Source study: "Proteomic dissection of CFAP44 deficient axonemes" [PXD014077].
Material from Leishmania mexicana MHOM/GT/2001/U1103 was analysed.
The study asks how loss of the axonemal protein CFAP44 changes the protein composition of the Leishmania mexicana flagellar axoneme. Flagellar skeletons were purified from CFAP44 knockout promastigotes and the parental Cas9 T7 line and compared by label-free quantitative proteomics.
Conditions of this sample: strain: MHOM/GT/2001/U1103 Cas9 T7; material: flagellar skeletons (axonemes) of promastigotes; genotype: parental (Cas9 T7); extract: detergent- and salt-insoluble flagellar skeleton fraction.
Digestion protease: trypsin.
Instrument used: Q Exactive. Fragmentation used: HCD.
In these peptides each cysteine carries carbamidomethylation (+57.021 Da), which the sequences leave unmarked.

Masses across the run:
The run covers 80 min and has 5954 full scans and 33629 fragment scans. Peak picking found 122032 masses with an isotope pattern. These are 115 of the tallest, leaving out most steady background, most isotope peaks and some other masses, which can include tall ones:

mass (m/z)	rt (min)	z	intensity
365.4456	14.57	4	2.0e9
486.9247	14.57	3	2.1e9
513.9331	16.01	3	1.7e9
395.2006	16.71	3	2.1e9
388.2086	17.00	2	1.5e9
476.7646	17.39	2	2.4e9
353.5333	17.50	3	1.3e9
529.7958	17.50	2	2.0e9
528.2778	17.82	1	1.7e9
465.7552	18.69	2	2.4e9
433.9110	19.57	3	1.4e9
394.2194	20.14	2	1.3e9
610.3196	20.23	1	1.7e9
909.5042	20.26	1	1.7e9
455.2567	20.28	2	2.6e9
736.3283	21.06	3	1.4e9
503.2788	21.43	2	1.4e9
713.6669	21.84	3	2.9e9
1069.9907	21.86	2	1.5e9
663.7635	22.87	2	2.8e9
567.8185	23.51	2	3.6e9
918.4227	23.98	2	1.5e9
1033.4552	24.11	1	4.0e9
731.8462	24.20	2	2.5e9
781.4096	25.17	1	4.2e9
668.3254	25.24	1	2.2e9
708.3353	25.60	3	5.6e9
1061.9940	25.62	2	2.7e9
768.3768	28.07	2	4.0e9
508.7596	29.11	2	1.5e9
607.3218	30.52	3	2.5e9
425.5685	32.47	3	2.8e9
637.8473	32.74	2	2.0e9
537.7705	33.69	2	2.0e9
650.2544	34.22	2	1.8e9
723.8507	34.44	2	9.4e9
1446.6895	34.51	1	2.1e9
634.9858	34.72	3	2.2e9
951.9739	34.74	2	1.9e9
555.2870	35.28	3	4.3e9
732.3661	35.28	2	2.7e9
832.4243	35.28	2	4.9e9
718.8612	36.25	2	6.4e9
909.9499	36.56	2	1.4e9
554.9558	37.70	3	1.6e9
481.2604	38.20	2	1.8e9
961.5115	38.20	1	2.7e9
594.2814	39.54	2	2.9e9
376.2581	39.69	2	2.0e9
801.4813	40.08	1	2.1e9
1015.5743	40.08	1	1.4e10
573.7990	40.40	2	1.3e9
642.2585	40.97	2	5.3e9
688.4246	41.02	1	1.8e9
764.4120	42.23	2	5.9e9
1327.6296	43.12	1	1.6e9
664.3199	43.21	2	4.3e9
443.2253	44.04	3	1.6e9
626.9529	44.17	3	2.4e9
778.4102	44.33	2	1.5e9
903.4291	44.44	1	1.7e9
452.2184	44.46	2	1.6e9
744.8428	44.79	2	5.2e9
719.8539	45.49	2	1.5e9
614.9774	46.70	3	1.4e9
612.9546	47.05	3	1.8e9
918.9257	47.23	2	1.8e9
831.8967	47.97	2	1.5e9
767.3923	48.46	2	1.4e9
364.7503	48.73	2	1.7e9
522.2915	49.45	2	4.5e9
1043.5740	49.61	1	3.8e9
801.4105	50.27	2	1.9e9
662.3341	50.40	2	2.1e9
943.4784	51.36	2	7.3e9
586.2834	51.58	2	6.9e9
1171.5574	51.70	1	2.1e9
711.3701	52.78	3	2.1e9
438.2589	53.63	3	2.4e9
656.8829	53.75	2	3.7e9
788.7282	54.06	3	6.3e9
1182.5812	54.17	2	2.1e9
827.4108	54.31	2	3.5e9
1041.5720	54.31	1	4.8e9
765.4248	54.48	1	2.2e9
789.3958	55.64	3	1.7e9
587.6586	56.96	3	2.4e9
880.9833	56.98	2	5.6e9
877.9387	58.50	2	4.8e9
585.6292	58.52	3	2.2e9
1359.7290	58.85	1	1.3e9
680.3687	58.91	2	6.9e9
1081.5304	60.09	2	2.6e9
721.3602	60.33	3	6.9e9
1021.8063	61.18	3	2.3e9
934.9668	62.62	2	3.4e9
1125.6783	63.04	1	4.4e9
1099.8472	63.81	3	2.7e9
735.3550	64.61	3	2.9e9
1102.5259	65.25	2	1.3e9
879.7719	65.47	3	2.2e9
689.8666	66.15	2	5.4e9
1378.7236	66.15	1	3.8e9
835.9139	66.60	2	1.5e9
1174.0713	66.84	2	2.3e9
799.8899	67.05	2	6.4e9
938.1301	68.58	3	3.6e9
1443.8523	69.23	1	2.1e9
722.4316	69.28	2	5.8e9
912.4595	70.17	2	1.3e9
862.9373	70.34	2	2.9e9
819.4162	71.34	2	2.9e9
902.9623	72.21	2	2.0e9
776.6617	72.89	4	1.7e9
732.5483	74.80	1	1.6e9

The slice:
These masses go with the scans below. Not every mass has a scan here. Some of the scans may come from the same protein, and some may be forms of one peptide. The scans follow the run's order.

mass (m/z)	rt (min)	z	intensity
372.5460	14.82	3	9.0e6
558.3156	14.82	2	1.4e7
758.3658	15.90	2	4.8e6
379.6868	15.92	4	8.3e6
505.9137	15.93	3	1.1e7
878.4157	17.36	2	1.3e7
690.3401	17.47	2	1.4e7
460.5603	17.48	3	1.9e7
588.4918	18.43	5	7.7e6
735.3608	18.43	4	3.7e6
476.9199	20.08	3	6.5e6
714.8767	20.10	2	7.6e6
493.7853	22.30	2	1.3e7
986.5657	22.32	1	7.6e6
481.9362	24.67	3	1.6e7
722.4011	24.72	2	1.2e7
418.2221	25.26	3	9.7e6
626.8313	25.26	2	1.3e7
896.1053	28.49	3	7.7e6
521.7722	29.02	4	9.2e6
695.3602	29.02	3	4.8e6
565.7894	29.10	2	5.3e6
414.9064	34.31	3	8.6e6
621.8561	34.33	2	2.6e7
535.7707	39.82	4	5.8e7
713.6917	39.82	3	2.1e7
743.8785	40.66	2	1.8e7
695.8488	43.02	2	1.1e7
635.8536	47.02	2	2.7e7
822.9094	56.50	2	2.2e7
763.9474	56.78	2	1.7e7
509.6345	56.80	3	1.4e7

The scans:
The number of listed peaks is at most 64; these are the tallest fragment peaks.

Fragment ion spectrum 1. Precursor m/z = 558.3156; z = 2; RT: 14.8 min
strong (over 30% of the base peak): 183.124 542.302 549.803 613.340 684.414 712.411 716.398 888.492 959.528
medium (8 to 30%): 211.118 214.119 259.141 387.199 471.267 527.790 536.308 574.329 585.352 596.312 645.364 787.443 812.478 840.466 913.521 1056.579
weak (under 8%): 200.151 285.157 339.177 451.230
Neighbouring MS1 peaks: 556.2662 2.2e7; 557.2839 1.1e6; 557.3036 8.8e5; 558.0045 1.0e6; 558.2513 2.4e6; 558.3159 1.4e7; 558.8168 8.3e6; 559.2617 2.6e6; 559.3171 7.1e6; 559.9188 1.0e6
First choice: RATAAAAVQTR
Probability: 99%
Source protein: Cilia- and flagella-associated protein 58 central coiled coil domain-containing protein (LMXM_03_0320, E9AJR6)
Labelled peaks: 200.151 [a2], 211.118 [b2-NH3], 214.119 [int AAA], 259.141 [y2-NH3], 285.157 [int AAAA], 387.199 [y3-NH3], 471.267 [b5], 542.302 [b6], 549.803 [prec-NH3²⁺], 574.329 [y5], 596.312 [b7-NH3], 613.340 [b7], 645.364 [y6], 684.414 [a8], 712.411 [b8], 716.398 [y7], 787.443 [y8], 840.466 [b9], 888.492 [y9], 959.528 [y10]

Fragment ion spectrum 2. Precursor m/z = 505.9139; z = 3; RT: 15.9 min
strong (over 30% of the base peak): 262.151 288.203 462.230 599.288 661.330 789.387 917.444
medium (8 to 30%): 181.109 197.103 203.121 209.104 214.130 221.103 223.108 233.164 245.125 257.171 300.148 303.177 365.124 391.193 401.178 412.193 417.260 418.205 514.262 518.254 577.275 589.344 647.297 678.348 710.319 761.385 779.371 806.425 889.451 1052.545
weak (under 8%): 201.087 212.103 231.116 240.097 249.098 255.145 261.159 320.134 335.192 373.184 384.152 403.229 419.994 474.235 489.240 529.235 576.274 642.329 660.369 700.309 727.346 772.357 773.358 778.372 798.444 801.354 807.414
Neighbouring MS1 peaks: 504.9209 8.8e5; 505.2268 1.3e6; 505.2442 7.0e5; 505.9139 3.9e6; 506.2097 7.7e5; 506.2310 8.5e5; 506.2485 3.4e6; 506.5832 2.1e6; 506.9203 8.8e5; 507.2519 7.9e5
First choice: FLREDQQHAESR
Probability: 99%
Source protein: Cilia- and flagella-associated protein 58 central coiled coil domain-containing protein (LMXM_03_0320, E9AJR6)
Labelled peaks: 181.109 [int HA-CO], 201.087 [int AE], 209.104 [int HA], 223.108 [y4-NH3²⁺], 233.164 [a2], 245.125 [y2-NH3], 261.159 [b2], 262.151 [y2], 300.148 [y5²⁺], 373.184 [y3-H2O], 391.193 [y3], 401.178 [int RED], 417.260 [b3], 462.230 [y4], 514.262 [int LRED], 529.235 [int REDQ], 599.288 [y5], 661.330 [b5], 710.319 [y6-NH3], 727.346 [y6], 772.357 [b6-NH3], 789.387 [b6], 889.451 [a7], 917.444 [b7]

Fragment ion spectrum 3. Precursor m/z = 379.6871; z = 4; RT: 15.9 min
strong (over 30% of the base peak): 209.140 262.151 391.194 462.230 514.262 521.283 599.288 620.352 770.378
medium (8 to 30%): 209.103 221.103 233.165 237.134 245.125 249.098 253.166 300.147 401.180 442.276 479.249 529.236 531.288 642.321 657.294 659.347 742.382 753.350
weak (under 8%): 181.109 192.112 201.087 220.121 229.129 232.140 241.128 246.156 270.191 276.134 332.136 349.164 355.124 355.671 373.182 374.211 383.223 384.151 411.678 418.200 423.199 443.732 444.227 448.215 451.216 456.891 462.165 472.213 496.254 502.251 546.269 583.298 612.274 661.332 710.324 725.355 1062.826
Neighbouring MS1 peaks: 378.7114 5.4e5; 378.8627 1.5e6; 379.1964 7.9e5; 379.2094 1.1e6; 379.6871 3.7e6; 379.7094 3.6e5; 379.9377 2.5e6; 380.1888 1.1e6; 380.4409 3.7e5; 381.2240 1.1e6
The same neutral mass as scan 2, at another charge and at about the same time. The peaks in common include scan 2's b5, y2, y3, y4, y5 and y5²⁺.
First choice: FLREDQQHAESR
Probability: 99%
Source protein: Cilia- and flagella-associated protein 58 central coiled coil domain-containing protein (LMXM_03_0320, E9AJR6)
Labelled peaks: 233.165 [a2], 245.125 [y2-NH3], 262.151 [y2], 300.147 [y5²⁺], 373.182 [y3-H2O], 391.194 [y3], 401.180 [int RED], 444.227 [y4-H2O], 456.891 [y11³⁺], 462.230 [y4], 514.262 [int LRED], 529.236 [int REDQ], 599.288 [y5], 661.332 [b5], 710.324 [y6-NH3]

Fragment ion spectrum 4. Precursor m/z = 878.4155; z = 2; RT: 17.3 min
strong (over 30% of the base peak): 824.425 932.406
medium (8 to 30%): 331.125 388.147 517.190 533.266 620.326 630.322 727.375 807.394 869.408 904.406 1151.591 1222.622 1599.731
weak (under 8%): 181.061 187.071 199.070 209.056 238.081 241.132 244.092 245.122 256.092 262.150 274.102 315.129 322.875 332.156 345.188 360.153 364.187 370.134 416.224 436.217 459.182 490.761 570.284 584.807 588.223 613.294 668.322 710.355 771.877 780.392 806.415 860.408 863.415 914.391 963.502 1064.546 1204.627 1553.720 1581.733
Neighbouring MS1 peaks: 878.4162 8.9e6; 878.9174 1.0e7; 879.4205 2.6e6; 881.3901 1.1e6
First choice: [+42.0106]-SSGGGEASTRPPPPSSSR
Probability: 99%
Source protein: Cilia- and flagella-associated protein 58 central coiled coil domain-containing protein (LMXM_03_0320, E9AJR6)
Labelled peaks: 187.071 [int GE], 199.070 [b2-H2O], 244.092 [int GGE], 245.122 [y2-NH3], 256.092 [b3-H2O], 262.150 [y2], 274.102 [b3], 315.129 [int GGEA], 331.125 [b4], 332.156 [y3-NH3], 345.188 [int STR], 360.153 [a5], 370.134 [b5-H2O], 388.147 [b5], 416.224 [int ASTR], 436.217 [y4], 490.761 [y9²⁺], 517.190 [b6], 533.266 [y5], 584.807 [y11²⁺], 588.223 [b7], 613.294 [y6-NH3], 620.326 [y12²⁺], 630.322 [y6], 710.355 [y7-NH3], 727.375 [y7], 806.415 [y8-H2O], 807.394 [y8-NH3], 824.425 [y8], 869.408 [prec-H2O²⁺], 904.406 [a10], 914.391 [b10-H2O], 932.406 [b10], 963.502 [y9-NH3], 1064.546 [y10-NH3], 1151.591 [y11-NH3], 1222.622 [y12-NH3], 1553.720 [a17], 1581.733 [b17]

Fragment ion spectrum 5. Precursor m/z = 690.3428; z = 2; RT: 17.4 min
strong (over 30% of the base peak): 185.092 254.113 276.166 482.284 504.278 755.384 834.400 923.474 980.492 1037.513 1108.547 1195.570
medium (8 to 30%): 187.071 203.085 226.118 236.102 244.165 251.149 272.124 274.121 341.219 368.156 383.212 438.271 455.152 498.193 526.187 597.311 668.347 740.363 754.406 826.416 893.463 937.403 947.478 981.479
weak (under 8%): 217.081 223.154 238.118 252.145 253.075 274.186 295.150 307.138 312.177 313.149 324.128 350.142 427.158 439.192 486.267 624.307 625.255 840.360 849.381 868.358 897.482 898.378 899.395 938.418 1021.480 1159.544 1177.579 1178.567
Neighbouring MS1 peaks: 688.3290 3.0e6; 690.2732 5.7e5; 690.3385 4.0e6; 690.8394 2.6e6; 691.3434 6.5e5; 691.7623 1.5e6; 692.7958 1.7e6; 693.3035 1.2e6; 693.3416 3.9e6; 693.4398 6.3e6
First choice: SPSAGGPASADVAHR
Probability: 90%
Source protein: Cilia- and flagella-associated protein 58 central coiled coil domain-containing protein (LMXM_03_0320, E9AJR6)
Labelled peaks: 185.092 [b2], 187.071 [int AD], 226.118 [int GPA], 254.113 [b3-H2O], 272.124 [b3], 295.150 [y2-NH3], 312.177 [y2], 313.149 [int PSAG], 383.212 [y3], 439.192 [b6-H2O], 482.284 [y4], 597.311 [y5], 668.347 [y6], 755.384 [y7], 826.416 [y8], 898.378 [b11], 923.474 [y9], 980.492 [y10], 1037.513 [y11], 1108.547 [y12], 1177.579 [y13-H2O], 1178.567 [y13-NH3], 1195.570 [y13]

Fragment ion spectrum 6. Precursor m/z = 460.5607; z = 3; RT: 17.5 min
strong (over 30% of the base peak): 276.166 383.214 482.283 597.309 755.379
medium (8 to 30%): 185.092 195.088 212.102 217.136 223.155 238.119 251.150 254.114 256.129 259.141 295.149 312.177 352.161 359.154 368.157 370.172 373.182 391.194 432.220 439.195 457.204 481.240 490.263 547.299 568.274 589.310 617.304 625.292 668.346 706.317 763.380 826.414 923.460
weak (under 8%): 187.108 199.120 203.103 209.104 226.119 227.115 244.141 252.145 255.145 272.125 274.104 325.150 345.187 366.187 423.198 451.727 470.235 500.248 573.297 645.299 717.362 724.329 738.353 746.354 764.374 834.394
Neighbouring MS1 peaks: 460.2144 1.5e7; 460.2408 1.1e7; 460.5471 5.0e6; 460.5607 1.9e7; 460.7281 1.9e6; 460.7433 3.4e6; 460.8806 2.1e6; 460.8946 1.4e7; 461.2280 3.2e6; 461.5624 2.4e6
Same neutral mass as scan 5, at another charge and at about the same time. The peaks in common include scan 5's y2, y3, y4, y5, y6, y7, y8 and y9.
First choice: SPSAGGPASADVAHR
Probability: 99%
Source protein: Cilia- and flagella-associated protein 58 central coiled coil domain-containing protein (LMXM_03_0320, E9AJR6)
Labelled peaks: 185.092 [b2], 209.104 [int AH], 212.102 [int GGP], 226.119 [int GPA], 238.119 [int PSA-H2O], 254.114 [b3-H2O], 256.129 [int PSA], 272.125 [b3], 274.104 [int SAD], 295.149 [y2-NH3], 312.177 [y2], 325.150 [b4-H2O], 366.187 [y3-NH3], 370.172 [int PSAGG], 383.214 [y3], 423.198 [int DVAH], 439.195 [b6-H2O], 457.204 [b6], 482.283 [y4], 597.309 [y5], 625.292 [b8], 668.346 [y6], 738.353 [y7-NH3], 755.379 [y7], 826.414 [y8], 923.460 [y9]
Probable second peptide in the scan: RSEPFQR [z=2] - 244.141 [b2], 373.182 [b3], 470.235 [b4], 547.299 [y4], 617.304 [b5]

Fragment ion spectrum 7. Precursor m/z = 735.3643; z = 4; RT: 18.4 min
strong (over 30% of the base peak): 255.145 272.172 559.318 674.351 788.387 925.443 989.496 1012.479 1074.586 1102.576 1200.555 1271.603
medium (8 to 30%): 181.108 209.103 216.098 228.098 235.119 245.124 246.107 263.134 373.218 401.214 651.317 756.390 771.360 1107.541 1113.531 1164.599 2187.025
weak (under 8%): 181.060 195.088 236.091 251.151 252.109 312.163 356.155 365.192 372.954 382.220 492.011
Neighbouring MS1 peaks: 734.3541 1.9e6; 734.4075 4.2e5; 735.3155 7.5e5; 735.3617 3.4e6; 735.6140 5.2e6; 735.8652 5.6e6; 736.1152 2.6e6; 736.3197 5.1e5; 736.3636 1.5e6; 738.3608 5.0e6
First choice: SASQPQRPHLHAGGSGVASTSHNDSVTPR
Probability: 99%
Source protein: Cilia- and flagella-associated protein 58 central coiled coil domain-containing protein (LMXM_03_0320, E9AJR6)
Labelled peaks: 181.108 [int HA-CO], 209.103 [int HA], 216.098 [int SQ], 228.098 [b3-H2O], 235.119 [int PH], 246.107 [b3], 251.151 [int HL], 252.109 [int HN], 255.145 [y2-NH3], 272.172 [y2], 356.155 [b4-H2O], 373.218 [y3], 382.220 [int PQR], 559.318 [y5], 674.351 [y6], 756.390 [b15²⁺], 771.360 [y7-NH3], 788.387 [y7], 925.443 [y8], 989.496 [b9], 1012.479 [y9], 1074.586 [a10], 1102.576 [b10], 1113.531 [y10], 1200.555 [y11], 1271.603 [y12]

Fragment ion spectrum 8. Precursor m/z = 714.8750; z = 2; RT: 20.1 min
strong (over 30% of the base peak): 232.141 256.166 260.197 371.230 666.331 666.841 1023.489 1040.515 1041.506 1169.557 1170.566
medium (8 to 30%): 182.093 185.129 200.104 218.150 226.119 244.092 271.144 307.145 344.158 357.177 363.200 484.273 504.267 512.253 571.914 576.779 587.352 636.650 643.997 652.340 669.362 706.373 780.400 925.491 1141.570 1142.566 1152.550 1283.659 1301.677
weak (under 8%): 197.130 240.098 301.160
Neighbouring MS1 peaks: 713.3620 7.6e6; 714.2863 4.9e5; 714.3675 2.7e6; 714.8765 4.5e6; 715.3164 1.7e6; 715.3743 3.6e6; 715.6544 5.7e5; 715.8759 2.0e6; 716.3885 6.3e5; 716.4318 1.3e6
First choice: QAALREQQDELK
Probability: 99%
Source protein: Cilia- and flagella-associated protein 58 central coiled coil domain-containing protein (LMXM_03_0320, E9AJR6)
Labelled peaks: 182.093 [b2-H2O], 185.129 [int AL], 200.104 [b2], 244.092 [int QD], 256.166 [int AAL], 260.197 [y2], 271.144 [b3], 371.230 [y3-H2O], 504.267 [y4], 512.253 [b9-NH3²⁺], 652.340 [b6-NH3], 669.362 [b6], 706.373 [prec-NH3²⁺], 780.400 [b7-NH3], 925.491 [b8], 1023.489 [b9-NH3], 1040.515 [b9], 1141.570 [a10], 1142.566 [a10 iso1], 1169.557 [b10], 1283.659 [y11-NH3]

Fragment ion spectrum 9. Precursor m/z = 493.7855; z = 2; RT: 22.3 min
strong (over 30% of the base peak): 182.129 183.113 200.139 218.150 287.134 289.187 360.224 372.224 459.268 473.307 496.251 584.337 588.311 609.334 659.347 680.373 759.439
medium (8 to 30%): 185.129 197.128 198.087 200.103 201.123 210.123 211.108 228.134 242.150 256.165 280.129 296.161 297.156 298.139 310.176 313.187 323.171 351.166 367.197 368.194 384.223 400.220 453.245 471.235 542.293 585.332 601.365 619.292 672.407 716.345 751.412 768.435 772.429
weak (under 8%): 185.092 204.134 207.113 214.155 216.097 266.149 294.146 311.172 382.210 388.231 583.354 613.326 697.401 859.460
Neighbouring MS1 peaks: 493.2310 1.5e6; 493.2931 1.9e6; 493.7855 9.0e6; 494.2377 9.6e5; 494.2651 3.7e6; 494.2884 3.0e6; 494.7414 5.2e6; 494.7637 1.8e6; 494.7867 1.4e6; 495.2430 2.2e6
First choice: QVSAQLAAAK
Probability: 99%
Source protein: Cilia- and flagella-associated protein 58 central coiled coil domain-containing protein (LMXM_03_0320, E9AJR6)
Labelled peaks: 185.129 [int LA], 200.103 [int AQ], 200.139 [a2], 201.123 [y2-NH3], 210.123 [b2-H2O], 211.108 [b2-NH3], 214.155 [int QL-CO], 218.150 [y2], 228.134 [b2], 242.150 [int QL], 256.165 [int LAA], 287.134 [int SAQ], 289.187 [y3], 297.156 [b3-H2O], 298.139 [b3-NH3], 313.187 [int AQL], 360.224 [y4], 368.194 [b4-H2O], 384.223 [int AQLA], 473.307 [y5], 496.251 [b5-H2O], 584.337 [y6-NH3], 601.365 [y6], 609.334 [b6-H2O], 672.407 [y7], 680.373 [b7-H2O], 751.412 [b8-H2O], 759.439 [y8]
Probable second peptide in the scan: QSIAEAAAAR [z=2] - 216.097 [b2], 388.231 [y4], 400.220 [b4], 459.268 [y5], 588.311 [y6], 659.347 [y7], 772.429 [y8], 859.460 [y9]

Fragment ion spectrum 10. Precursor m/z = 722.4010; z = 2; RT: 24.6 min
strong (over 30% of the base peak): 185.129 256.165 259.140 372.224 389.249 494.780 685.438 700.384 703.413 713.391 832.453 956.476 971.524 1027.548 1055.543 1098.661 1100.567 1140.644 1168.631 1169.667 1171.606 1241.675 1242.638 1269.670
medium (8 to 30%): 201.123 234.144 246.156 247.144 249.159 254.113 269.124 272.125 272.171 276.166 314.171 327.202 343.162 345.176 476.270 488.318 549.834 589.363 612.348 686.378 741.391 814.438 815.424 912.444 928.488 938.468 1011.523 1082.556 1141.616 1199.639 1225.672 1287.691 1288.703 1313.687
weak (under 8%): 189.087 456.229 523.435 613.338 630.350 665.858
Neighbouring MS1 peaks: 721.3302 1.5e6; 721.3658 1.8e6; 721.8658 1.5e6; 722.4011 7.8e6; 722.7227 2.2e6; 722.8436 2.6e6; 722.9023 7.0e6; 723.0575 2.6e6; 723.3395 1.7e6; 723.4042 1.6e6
First choice: LAAAERENTVLTR
Probability: 99%
Source protein: Cilia- and flagella-associated protein 58 central coiled coil domain-containing protein (LMXM_03_0320, E9AJR6)
Labelled peaks: 185.129 [b2], 201.123 [int TV], 254.113 [int AAE-H2O], 256.165 [b3], 259.140 [y2-NH3], 272.125 [int AAE], 276.166 [y2], 327.202 [b4], 343.162 [int AAAE], 372.224 [y3-NH3], 389.249 [y3], 488.318 [y4], 494.780 [y8²⁺], 589.363 [y5], 612.348 [b6], 665.858 [y12²⁺], 686.378 [y6-NH3], 703.413 [y6], 713.391 [prec-H2O²⁺], 741.391 [b7], 814.438 [y7-H2O], 815.424 [y7-NH3], 832.453 [y7], 928.488 [a9], 938.468 [b9-H2O], 956.476 [b9], 971.524 [y8-NH3], 1027.548 [a10], 1055.543 [b10], 1100.567 [y9-NH3], 1168.631 [b11], 1171.606 [y10-NH3], 1241.675 [y11-H2O], 1242.638 [y11-NH3], 1269.670 [b12], 1313.687 [y12-NH3]

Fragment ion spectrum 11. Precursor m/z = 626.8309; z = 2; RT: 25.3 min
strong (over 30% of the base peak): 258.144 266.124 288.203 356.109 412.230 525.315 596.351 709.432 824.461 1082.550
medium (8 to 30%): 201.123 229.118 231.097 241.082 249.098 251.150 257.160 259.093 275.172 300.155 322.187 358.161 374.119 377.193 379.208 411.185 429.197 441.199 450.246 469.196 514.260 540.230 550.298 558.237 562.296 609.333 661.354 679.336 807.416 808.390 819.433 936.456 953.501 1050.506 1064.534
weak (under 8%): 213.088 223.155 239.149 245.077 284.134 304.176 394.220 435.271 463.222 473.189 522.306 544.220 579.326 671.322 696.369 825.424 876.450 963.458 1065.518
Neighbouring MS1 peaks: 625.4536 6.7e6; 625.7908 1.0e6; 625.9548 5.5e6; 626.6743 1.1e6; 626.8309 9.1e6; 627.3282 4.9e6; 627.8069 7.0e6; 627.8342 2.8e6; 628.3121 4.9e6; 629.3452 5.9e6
First choice: AVEEDIALHQK
Probability: 99%
Source protein: Cilia- and flagella-associated protein 58 central coiled coil domain-containing protein (LMXM_03_0320, E9AJR6)
Labelled peaks: 201.123 [int VE-CO], 223.155 [int LH-CO], 229.118 [int VE], 231.097 [int EE-CO], 241.082 [int EE-H2O], 245.077 [int ED], 251.150 [int LH], 257.160 [y2-H2O], 258.144 [y2-NH3], 259.093 [int EE], 266.124 [int HQ], 275.172 [y2], 300.155 [b3], 322.187 [int ALH], 356.109 [int EED-H2O], 358.161 [int VEE], 374.119 [int EED], 379.208 [int LHQ], 394.220 [y3-H2O], 411.185 [b4-H2O], 412.230 [y3], 429.197 [b4], 435.271 [int IALH], 450.246 [int ALHQ], 473.189 [int VEED], 525.315 [y4], 544.220 [b5], 579.326 [y5-NH3], 596.351 [y5], 709.432 [y6], 824.461 [y7], 953.501 [y8], 1064.534 [y9-H2O], 1065.518 [y9-NH3], 1082.550 [y9]

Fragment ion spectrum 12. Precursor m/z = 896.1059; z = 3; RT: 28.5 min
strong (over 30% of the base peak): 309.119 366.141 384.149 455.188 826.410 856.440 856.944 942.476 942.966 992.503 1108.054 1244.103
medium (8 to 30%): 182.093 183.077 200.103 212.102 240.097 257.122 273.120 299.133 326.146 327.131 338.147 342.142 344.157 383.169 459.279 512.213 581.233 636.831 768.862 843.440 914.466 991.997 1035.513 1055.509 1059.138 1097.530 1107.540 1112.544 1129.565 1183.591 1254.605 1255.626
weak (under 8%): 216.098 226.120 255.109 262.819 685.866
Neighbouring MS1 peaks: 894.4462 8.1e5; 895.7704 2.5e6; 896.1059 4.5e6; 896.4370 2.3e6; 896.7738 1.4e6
First choice: QAGSGAGSSVGDGGGAVVAAGASAPSAEQRR selected as M+1
Probability: 90%
Source protein: Cilia- and flagella-associated protein 58 central coiled coil domain-containing protein (LMXM_03_0320, E9AJR6)
Labelled peaks: 182.093 [b2-H2O], 183.077 [b2-NH3], 200.103 [b2], 216.098 [int AGS], 240.097 [b3-NH3], 257.122 [b3], 273.120 [int AGSG], 326.146 [b4-H2O], 327.131 [b4-NH3], 344.157 [b4], 383.169 [b5-H2O], 384.149 [b5-NH3], 455.188 [b6-NH3], 459.279 [y3], 512.213 [b7-NH3], 685.866 [y14²⁺], 826.410 [y7-NH3], 843.440 [y7], 856.440 [y19²⁺], 856.944 [y19²⁺ iso1], 914.466 [y8], 942.476 [y21²⁺], 991.997 [y22²⁺], 992.503 [y22²⁺ iso1], 1035.513 [y23²⁺], 1055.509 [y10-NH3], 1107.540 [y25²⁺], 1112.544 [y11-NH3], 1129.565 [y11], 1183.591 [y12-NH3], 1254.605 [y13-NH3]

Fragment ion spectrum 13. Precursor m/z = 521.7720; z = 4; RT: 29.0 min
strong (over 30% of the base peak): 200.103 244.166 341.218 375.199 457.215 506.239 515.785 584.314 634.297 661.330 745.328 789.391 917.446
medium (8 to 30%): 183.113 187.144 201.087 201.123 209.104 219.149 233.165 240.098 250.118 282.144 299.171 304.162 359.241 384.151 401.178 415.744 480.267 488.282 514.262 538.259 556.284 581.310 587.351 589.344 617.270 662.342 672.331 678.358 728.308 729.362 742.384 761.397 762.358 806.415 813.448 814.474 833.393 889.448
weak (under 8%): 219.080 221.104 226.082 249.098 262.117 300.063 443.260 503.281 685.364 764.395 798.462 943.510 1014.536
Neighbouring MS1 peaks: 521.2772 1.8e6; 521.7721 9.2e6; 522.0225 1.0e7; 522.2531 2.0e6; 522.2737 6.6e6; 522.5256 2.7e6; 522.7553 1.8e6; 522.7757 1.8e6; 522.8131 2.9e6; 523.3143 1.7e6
Against scan 2, the neutral mass is about 568.34 Da heavier. Recurring here: scan 2's b5, b6 and b7. Shifted by that mass, divided by the ion's charge: that scan's y5²⁺ to 584.314 (y10²⁺ here).
First choice: FLREDQQHAESRVEALR
Probability: 99%
Source protein: Cilia- and flagella-associated protein 58 central coiled coil domain-containing protein (LMXM_03_0320, E9AJR6)
Labelled peaks: 233.165 [a2], 359.241 [y3], 401.178 [int RED], 415.744 [y7²⁺], 480.267 [y8²⁺], 488.282 [y4], 514.262 [int LRED], 515.785 [y9²⁺], 584.314 [y10²⁺], 587.351 [y5], 661.330 [b5], 761.397 [a6], 789.391 [b6], 889.448 [a7], 917.446 [b7]

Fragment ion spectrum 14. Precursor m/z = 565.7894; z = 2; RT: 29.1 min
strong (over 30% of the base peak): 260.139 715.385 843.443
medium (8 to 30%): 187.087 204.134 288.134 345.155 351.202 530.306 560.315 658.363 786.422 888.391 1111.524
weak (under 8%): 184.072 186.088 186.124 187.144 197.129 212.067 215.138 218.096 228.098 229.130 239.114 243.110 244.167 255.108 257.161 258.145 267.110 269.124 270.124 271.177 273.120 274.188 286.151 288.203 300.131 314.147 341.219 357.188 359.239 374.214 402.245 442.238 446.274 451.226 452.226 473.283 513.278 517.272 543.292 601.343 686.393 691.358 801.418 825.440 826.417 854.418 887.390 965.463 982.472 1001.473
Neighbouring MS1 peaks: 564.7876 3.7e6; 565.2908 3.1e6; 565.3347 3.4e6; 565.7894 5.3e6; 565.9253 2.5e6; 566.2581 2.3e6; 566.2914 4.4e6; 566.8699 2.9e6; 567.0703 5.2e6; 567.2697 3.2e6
First choice: TWGAGGAGVGAAR
Probability: 99%
Source protein: Cilia- and flagella-associated protein 58 central coiled coil domain-containing protein (LMXM_03_0320, E9AJR6)
Labelled peaks: 186.088 [int GAG], 229.130 [y2-NH3], 243.110 [int GAGG], 260.139 [a2], 270.124 [b2-H2O], 288.134 [b2], 345.155 [b3], 357.188 [y4-NH3], 374.214 [y4], 473.283 [y5], 513.278 [y6-NH3], 530.306 [y6], 601.343 [y7], 658.363 [y8], 715.385 [y9], 786.422 [y10], 826.417 [y11-NH3], 843.443 [y11]
Probable second peptide in the scan: NMTTHEQYMNSAIR [z=3] - 288.203 [y2], 359.239 [y3], 446.274 [y4], 560.315 [y5], 691.358 [y6], 854.418 [y7], 982.472 [y8], 1111.524 [y9]

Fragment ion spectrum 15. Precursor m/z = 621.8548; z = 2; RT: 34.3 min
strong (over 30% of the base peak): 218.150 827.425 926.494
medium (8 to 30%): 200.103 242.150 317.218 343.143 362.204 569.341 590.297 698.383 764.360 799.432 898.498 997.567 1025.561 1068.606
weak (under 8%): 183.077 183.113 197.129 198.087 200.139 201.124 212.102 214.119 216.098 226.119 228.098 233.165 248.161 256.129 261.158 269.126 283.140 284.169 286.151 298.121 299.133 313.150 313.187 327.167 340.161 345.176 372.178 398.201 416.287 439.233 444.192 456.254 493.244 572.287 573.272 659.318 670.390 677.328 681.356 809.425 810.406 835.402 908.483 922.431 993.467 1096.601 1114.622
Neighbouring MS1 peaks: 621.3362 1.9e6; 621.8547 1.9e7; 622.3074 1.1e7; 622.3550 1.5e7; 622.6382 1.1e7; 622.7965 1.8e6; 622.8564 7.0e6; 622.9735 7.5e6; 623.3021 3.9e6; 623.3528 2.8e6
First choice: ERAVLEEVVAK
Probability: 98%
Source protein: Cilia- and flagella-associated protein 58 central coiled coil domain-containing protein (LMXM_03_0320, E9AJR6)
Labelled peaks: 200.139 [y2-H2O], 201.124 [y2-NH3], 218.150 [y2], 269.126 [b2-NH3], 286.151 [b2], 317.218 [y3], 340.161 [b3-NH3], 372.178 [int LEE], 416.287 [y4], 439.233 [b4-NH3], 456.254 [b4], 569.341 [b5], 670.390 [a6], 681.356 [b6-NH3], 698.383 [b6], 799.432 [a7], 810.406 [b7-NH3], 827.425 [b7], 898.498 [a8], 908.483 [b8-H2O], 926.494 [b8], 997.567 [a9], 1025.561 [b9], 1068.606 [a10], 1096.601 [b10]
Probable second peptide in the scan: GIAAASSVGSAASASSPMNTK [z=3] - 242.150 [b3], 248.161 [y2], 313.187 [b4], 362.204 [y3], 493.244 [y4], 590.297 [y5], 677.328 [y6], 764.360 [y7], 835.402 [y8], 922.431 [y9], 993.467 [y10]

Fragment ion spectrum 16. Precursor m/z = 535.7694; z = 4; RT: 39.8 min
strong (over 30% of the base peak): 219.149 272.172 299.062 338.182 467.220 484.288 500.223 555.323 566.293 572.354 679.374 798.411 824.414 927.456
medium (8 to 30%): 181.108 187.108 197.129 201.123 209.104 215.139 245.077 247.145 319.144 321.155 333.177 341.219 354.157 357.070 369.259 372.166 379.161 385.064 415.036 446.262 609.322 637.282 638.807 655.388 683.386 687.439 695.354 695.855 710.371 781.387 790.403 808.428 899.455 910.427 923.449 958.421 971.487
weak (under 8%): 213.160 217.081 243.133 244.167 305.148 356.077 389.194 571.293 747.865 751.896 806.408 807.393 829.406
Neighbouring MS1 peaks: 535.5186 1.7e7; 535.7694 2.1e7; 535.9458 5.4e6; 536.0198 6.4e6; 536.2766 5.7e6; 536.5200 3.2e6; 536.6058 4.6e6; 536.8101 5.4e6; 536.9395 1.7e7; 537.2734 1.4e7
First choice: HAYQHLLTSLEEEQRER selected as M+1
Probability: 90%
Source protein: Cilia- and flagella-associated protein 58 central coiled coil domain-containing protein (LMXM_03_0320, E9AJR6)
Labelled peaks: 181.108 [a2], 209.104 [b2], 319.144 [b5²⁺], 354.157 [b3-H2O], 372.166 [b3], 500.223 [b4], 571.293 [y4-NH3], 637.282 [b5], 638.807 [y10²⁺], 695.354 [y11²⁺], 695.855 [y11²⁺ iso1], 751.896 [y12²⁺], 958.421 [y7-NH3]

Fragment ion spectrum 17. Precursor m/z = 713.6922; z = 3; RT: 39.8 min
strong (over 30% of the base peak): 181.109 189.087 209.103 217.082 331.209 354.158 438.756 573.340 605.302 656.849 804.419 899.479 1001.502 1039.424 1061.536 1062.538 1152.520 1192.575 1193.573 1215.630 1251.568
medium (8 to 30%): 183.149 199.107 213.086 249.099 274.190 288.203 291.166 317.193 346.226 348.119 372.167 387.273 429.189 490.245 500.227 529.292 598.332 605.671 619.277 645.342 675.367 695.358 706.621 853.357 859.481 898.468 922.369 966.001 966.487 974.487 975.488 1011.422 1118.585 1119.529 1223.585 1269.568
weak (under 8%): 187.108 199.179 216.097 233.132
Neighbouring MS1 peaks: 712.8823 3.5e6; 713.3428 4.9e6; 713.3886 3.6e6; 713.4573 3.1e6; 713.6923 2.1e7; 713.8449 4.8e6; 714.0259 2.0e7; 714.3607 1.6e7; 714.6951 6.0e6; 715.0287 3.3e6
First choice: HAYQHLLTSLEEEQRER
Probability: 65%
Source protein: Cilia- and flagella-associated protein 58 central coiled coil domain-containing protein (LMXM_03_0320, E9AJR6), if the peptide is right
Labelled peaks: 181.109 [a2], 209.103 [b2], 354.158 [b3-H2O], 372.167 [b3], 500.227 [b4], 619.277 [b5-H2O], 695.358 [y11²⁺], 966.001 [y15²⁺], 1001.502 [y16²⁺]

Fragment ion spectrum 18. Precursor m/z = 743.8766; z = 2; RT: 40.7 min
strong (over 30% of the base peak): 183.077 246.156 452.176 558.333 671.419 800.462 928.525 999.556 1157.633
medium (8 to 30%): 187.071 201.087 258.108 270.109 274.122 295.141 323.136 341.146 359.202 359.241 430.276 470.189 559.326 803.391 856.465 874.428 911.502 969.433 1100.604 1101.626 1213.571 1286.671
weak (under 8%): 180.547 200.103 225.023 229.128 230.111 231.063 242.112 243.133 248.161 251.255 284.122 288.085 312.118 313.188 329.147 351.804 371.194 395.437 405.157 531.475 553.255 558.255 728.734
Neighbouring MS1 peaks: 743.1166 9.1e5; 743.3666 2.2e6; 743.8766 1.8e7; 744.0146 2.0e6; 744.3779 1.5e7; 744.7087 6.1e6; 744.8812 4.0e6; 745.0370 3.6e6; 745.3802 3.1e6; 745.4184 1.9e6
First choice: EAEGTAQEIQAIAR
Probability: 99%
Source protein: Cilia- and flagella-associated protein 58 central coiled coil domain-containing protein (LMXM_03_0320, E9AJR6)
Labelled peaks: 183.077 [b2-H2O], 187.071 [int EG], 200.103 [int AQ], 201.087 [b2], 229.128 [y2-NH3], 243.133 [int EI], 246.156 [y2], 258.108 [int QE], 312.118 [b3-H2O], 313.188 [int IQA], 329.147 [int AQE], 359.241 [y3], 371.194 [int QEI], 430.276 [y4], 470.189 [b5-H2O], 558.333 [y5], 671.419 [y6], 800.462 [y7], 911.502 [y8-NH3], 928.525 [y8], 999.556 [y9], 1100.604 [y10], 1157.633 [y11], 1286.671 [y12]

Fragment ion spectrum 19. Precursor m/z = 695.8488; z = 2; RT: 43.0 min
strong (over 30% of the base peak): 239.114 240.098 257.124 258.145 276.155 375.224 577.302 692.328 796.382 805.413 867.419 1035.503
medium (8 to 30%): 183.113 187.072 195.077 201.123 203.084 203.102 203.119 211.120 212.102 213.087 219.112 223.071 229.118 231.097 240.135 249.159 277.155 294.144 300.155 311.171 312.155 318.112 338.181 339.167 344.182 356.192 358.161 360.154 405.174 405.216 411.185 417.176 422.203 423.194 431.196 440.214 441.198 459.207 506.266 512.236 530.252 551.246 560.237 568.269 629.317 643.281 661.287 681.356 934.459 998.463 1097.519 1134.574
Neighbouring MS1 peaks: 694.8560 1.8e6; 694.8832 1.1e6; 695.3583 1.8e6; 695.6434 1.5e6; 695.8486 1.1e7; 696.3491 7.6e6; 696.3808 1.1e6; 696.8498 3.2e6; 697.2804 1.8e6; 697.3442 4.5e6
First choice: QQVTELDAMVEK
Probability: 99%
Source protein: Cilia- and flagella-associated protein 58 central coiled coil domain-containing protein (LMXM_03_0320, E9AJR6)
Labelled peaks: 183.113 [int VT-H2O], 187.072 [int DA], 201.123 [int VT], 203.084 [int AM], 203.102 [int TE-CO], 213.087 [int TE-H2O], 229.118 [int LD], 231.097 [int TE], 239.114 [b2-H2O], 240.098 [b2-NH3], 257.124 [b2], 258.145 [y2-H2O], 276.155 [y2], 300.155 [int LDA], 318.112 [int DAM], 338.181 [b3-H2O], 339.167 [b3-NH3], 344.182 [int TEL], 356.192 [b3], 358.161 [int ELD], 375.224 [y3], 431.196 [int LDAM], 440.214 [b4-NH3], 459.207 [int TELD], 506.266 [y4], 568.269 [b5-H2O], 577.302 [y5], 681.356 [b6-H2O], 692.328 [y6], 796.382 [b7-H2O], 805.413 [y7], 867.419 [b8-H2O], 934.459 [y8], 998.463 [b9-H2O], 1035.503 [y9], 1134.574 [y10]

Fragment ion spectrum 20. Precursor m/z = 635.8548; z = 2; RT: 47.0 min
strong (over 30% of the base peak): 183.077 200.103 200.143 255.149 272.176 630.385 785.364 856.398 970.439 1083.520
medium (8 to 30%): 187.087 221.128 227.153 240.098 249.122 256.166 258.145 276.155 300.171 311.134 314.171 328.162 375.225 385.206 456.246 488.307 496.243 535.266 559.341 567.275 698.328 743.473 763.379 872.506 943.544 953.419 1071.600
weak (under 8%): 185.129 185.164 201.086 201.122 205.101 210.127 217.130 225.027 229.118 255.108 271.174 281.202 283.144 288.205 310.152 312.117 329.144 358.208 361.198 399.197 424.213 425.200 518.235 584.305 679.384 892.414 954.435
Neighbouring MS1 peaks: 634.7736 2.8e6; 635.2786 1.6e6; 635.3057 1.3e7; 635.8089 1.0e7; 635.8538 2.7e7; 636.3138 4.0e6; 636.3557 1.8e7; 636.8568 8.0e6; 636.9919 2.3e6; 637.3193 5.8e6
First choice: AQQAELAALVEK
Probability: 99%
Source protein: Cilia- and flagella-associated protein 58 central coiled coil domain-containing protein (LMXM_03_0320, E9AJR6)
Labelled peaks: 183.077 [b2-NH3], 200.103 [b2], 256.166 [int LAA], 258.145 [y2-H2O], 276.155 [y2], 300.171 [a3], 310.152 [b3-H2O], 311.134 [b3-NH3], 314.171 [int AEL], 328.162 [b3], 329.144 [int QAE], 375.225 [y3], 385.206 [int AELA], 399.197 [b4], 488.307 [y4], 559.341 [y5], 630.385 [y6], 743.473 [y7], 872.506 [y8], 943.544 [y9], 1071.600 [y10]
Probable second peptide in the scan: WLNASYCSLR [z=2] - 288.205 [y2], 535.266 [y4], 698.328 [y5], 785.364 [y6], 856.398 [y7], 970.439 [y8], 1083.520 [y9]

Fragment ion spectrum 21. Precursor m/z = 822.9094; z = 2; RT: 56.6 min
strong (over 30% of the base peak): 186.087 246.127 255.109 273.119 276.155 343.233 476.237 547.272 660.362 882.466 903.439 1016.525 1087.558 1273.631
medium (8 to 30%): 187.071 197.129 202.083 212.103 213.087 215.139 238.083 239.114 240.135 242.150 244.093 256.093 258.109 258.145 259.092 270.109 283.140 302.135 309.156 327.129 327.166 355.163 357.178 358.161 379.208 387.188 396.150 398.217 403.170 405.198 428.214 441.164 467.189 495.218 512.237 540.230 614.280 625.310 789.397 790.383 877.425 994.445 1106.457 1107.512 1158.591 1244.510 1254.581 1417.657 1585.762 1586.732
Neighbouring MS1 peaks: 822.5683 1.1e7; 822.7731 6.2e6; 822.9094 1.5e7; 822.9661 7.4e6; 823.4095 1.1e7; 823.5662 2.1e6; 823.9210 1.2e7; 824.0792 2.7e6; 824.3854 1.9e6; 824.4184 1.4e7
First choice: ANSVDAALNELAAEEK
Probability: 99%
Source protein: Cilia- and flagella-associated protein 58 central coiled coil domain-containing protein (LMXM_03_0320, E9AJR6)
Labelled peaks: 186.087 [b2], 187.071 [int DA], 202.083 [int NS], 244.093 [int NE], 255.109 [b3-H2O], 256.093 [b3-NH3], 258.109 [int DAA], 258.145 [y2-H2O], 259.092 [int EE], 273.119 [b3], 276.155 [y2], 302.135 [int SVD], 355.163 [b4-NH3], 357.178 [int LNE], 387.188 [y3-H2O], 405.198 [y3], 428.214 [int ALNE], 476.237 [y4], 547.272 [y5], 660.362 [y6], 789.397 [y7], 903.439 [y8], 1016.525 [y9], 1087.558 [y10], 1158.591 [y11], 1273.631 [y12]

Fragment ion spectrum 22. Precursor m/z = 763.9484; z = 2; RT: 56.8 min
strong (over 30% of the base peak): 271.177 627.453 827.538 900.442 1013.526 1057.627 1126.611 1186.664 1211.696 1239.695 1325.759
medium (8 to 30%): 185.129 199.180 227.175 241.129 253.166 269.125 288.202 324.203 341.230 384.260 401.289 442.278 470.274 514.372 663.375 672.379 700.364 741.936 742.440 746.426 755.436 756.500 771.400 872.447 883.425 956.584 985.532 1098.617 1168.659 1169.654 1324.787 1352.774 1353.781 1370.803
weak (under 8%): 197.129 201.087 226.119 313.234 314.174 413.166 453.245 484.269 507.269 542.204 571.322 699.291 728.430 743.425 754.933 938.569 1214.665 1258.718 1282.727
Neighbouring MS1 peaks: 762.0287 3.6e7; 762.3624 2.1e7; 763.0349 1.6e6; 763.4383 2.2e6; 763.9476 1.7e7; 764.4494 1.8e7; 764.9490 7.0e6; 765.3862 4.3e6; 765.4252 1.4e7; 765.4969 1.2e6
First choice: ALRETEAELLLLR
Probability: 99%
Source protein: Cilia- and flagella-associated protein 58 central coiled coil domain-containing protein (LMXM_03_0320, E9AJR6)
Labelled peaks: 185.129 [b2], 199.180 [int LL-CO], 201.087 [int EA], 227.175 [int LL], 271.177 [y2-NH3], 288.202 [y2], 313.234 [a3], 314.174 [int AEL], 324.203 [b3-NH3], 341.230 [b3], 384.260 [y3-NH3], 401.289 [y3], 442.278 [a4], 453.245 [b4-NH3], 470.274 [b4], 507.269 [b9²⁺], 514.372 [y4], 571.322 [b5], 627.453 [y5], 663.375 [y11-NH3²⁺], 700.364 [b6], 728.430 [y12²⁺], 755.436 [prec-NH3²⁺], 756.500 [y6], 771.400 [b7], 827.538 [y7], 872.447 [a8], 883.425 [b8-NH3], 900.442 [b8], 938.569 [y8-H2O], 956.584 [y8], 985.532 [a9], 1013.526 [b9], 1057.627 [y9], 1098.617 [a10], 1126.611 [b10], 1168.659 [y10-H2O], 1169.654 [y10-NH3], 1186.664 [y10], 1211.696 [a11], 1239.695 [b11], 1324.787 [a12], 1352.774 [b12], 1353.781 [b12 iso1]

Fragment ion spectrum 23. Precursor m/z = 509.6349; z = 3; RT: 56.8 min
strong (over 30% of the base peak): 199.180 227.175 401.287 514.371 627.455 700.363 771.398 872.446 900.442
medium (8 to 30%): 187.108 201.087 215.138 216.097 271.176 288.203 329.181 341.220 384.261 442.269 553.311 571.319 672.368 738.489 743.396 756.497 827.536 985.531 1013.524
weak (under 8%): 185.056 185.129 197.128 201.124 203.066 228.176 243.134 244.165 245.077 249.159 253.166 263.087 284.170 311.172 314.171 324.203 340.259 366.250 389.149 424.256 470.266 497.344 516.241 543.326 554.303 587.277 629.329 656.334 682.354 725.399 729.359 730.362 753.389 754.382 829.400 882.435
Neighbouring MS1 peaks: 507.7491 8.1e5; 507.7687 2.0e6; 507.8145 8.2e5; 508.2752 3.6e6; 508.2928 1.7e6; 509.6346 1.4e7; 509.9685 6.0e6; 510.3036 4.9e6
The same neutral mass as scan 22, at another charge and at about the same time. The peaks in common include scan 22's b8, b9, y2, y3, y4, y5, y6 and y7.
First choice: ALRETEAELLLLR
Probability: 99%
Source protein: Cilia- and flagella-associated protein 58 central coiled coil domain-containing protein (LMXM_03_0320, E9AJR6)
Labelled peaks: 185.129 [b2], 199.180 [int LL-CO], 201.087 [int EA], 215.138 [int EL-CO], 227.175 [int LL], 243.134 [int EL], 271.176 [y2-NH3], 288.203 [y2], 314.171 [int AEL], 324.203 [b3-NH3], 340.259 [int LLL], 384.261 [y3-NH3], 401.287 [y3], 497.344 [y4-NH3], 514.371 [y4], 516.241 [int RETE], 543.326 [a5], 553.311 [b5-H2O], 571.319 [b5], 627.455 [y5], 672.368 [a6], 682.354 [b6-H2O], 700.363 [b6], 738.489 [y6-H2O], 753.389 [b7-H2O], 756.497 [y6], 771.398 [b7], 827.536 [y7], 872.446 [a8], 882.435 [b8-H2O], 900.442 [b8], 985.531 [a9], 1013.524 [b9]

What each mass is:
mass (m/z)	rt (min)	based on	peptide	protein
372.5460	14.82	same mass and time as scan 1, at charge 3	RATAAAAVQTR	Cilia- and flagella-associated protein 58 central coiled coil domain-containing protein (E9AJR6)
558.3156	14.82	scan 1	RATAAAAVQTR	Cilia- and flagella-associated protein 58 central coiled coil domain-containing protein (E9AJR6)
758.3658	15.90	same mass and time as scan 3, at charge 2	FLREDQQHAESR	Cilia- and flagella-associated protein 58 central coiled coil domain-containing protein (E9AJR6)
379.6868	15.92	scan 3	FLREDQQHAESR	Cilia- and flagella-associated protein 58 central coiled coil domain-containing protein (E9AJR6)
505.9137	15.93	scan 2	FLREDQQHAESR	Cilia- and flagella-associated protein 58 central coiled coil domain-containing protein (E9AJR6)
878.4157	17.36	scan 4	[+42.0106]-SSGGGEASTRPPPPSSSR	Cilia- and flagella-associated protein 58 central coiled coil domain-containing protein (E9AJR6)
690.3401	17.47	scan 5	SPSAGGPASADVAHR	Cilia- and flagella-associated protein 58 central coiled coil domain-containing protein (E9AJR6)
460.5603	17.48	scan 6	SPSAGGPASADVAHR	Cilia- and flagella-associated protein 58 central coiled coil domain-containing protein (E9AJR6)
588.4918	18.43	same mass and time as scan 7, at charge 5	SASQPQRPHLHAGGSGVASTSHNDSVTPR	Cilia- and flagella-associated protein 58 central coiled coil domain-containing protein (E9AJR6)
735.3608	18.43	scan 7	SASQPQRPHLHAGGSGVASTSHNDSVTPR	Cilia- and flagella-associated protein 58 central coiled coil domain-containing protein (E9AJR6)
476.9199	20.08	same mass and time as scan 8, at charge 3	QAALREQQDELK	Cilia- and flagella-associated protein 58 central coiled coil domain-containing protein (E9AJR6)
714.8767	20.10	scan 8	QAALREQQDELK	Cilia- and flagella-associated protein 58 central coiled coil domain-containing protein (E9AJR6)
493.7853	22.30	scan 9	QVSAQLAAAK	Cilia- and flagella-associated protein 58 central coiled coil domain-containing protein (E9AJR6)
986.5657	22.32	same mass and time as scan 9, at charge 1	QVSAQLAAAK	Cilia- and flagella-associated protein 58 central coiled coil domain-containing protein (E9AJR6)
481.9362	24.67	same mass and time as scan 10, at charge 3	LAAAERENTVLTR	Cilia- and flagella-associated protein 58 central coiled coil domain-containing protein (E9AJR6)
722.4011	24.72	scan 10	LAAAERENTVLTR	Cilia- and flagella-associated protein 58 central coiled coil domain-containing protein (E9AJR6)
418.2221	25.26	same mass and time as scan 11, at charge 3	AVEEDIALHQK	Cilia- and flagella-associated protein 58 central coiled coil domain-containing protein (E9AJR6)
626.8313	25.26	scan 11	AVEEDIALHQK	Cilia- and flagella-associated protein 58 central coiled coil domain-containing protein (E9AJR6)
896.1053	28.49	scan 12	QAGSGAGSSVGDGGGAVVAAGASAPSAEQRR selected as M+1	Cilia- and flagella-associated protein 58 central coiled coil domain-containing protein (E9AJR6)
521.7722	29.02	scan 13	FLREDQQHAESRVEALR	Cilia- and flagella-associated protein 58 central coiled coil domain-containing protein (E9AJR6)
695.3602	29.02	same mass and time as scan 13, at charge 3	FLREDQQHAESRVEALR	Cilia- and flagella-associated protein 58 central coiled coil domain-containing protein (E9AJR6)
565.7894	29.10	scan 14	TWGAGGAGVGAAR	Cilia- and flagella-associated protein 58 central coiled coil domain-containing protein (E9AJR6)
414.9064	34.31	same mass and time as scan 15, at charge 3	ERAVLEEVVAK	Cilia- and flagella-associated protein 58 central coiled coil domain-containing protein (E9AJR6)
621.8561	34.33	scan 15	ERAVLEEVVAK	Cilia- and flagella-associated protein 58 central coiled coil domain-containing protein (E9AJR6)
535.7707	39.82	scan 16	HAYQHLLTSLEEEQRER selected as M+1	Cilia- and flagella-associated protein 58 central coiled coil domain-containing protein (E9AJR6)
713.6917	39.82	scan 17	HAYQHLLTSLEEEQRER (uncertain)	Cilia- and flagella-associated protein 58 central coiled coil domain-containing protein (E9AJR6), if the peptide is right
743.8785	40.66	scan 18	EAEGTAQEIQAIAR	Cilia- and flagella-associated protein 58 central coiled coil domain-containing protein (E9AJR6)
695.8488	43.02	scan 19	QQVTELDAMVEK	Cilia- and flagella-associated protein 58 central coiled coil domain-containing protein (E9AJR6)
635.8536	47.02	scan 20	AQQAELAALVEK	Cilia- and flagella-associated protein 58 central coiled coil domain-containing protein (E9AJR6)
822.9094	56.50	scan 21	ANSVDAALNELAAEEK	Cilia- and flagella-associated protein 58 central coiled coil domain-containing protein (E9AJR6)
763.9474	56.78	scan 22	ALRETEAELLLLR	Cilia- and flagella-associated protein 58 central coiled coil domain-containing protein (E9AJR6)
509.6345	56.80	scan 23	ALRETEAELLLLR	Cilia- and flagella-associated protein 58 central coiled coil domain-containing protein (E9AJR6)

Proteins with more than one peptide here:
- Scans 1, 2, 3, 4, 5, 6, 7, 8, 9, 10, 11, 12, 13, 14, 15, 16, 18, 19, 20, 21, 22 and 23: 19 peptides of Cilia- and flagella-associated protein 58 central coiled coil domain-containing protein (LMXM_03_0320, E9AJR6). These scans cover residues 2-19, 151-162, 204-213, 228-244, 285-298, 314-326, 332-343, 358-407, 498-508, 530-542, 589-605, 872-915 and 922-965 of its 1010 residues. Scan 17 may belong here too.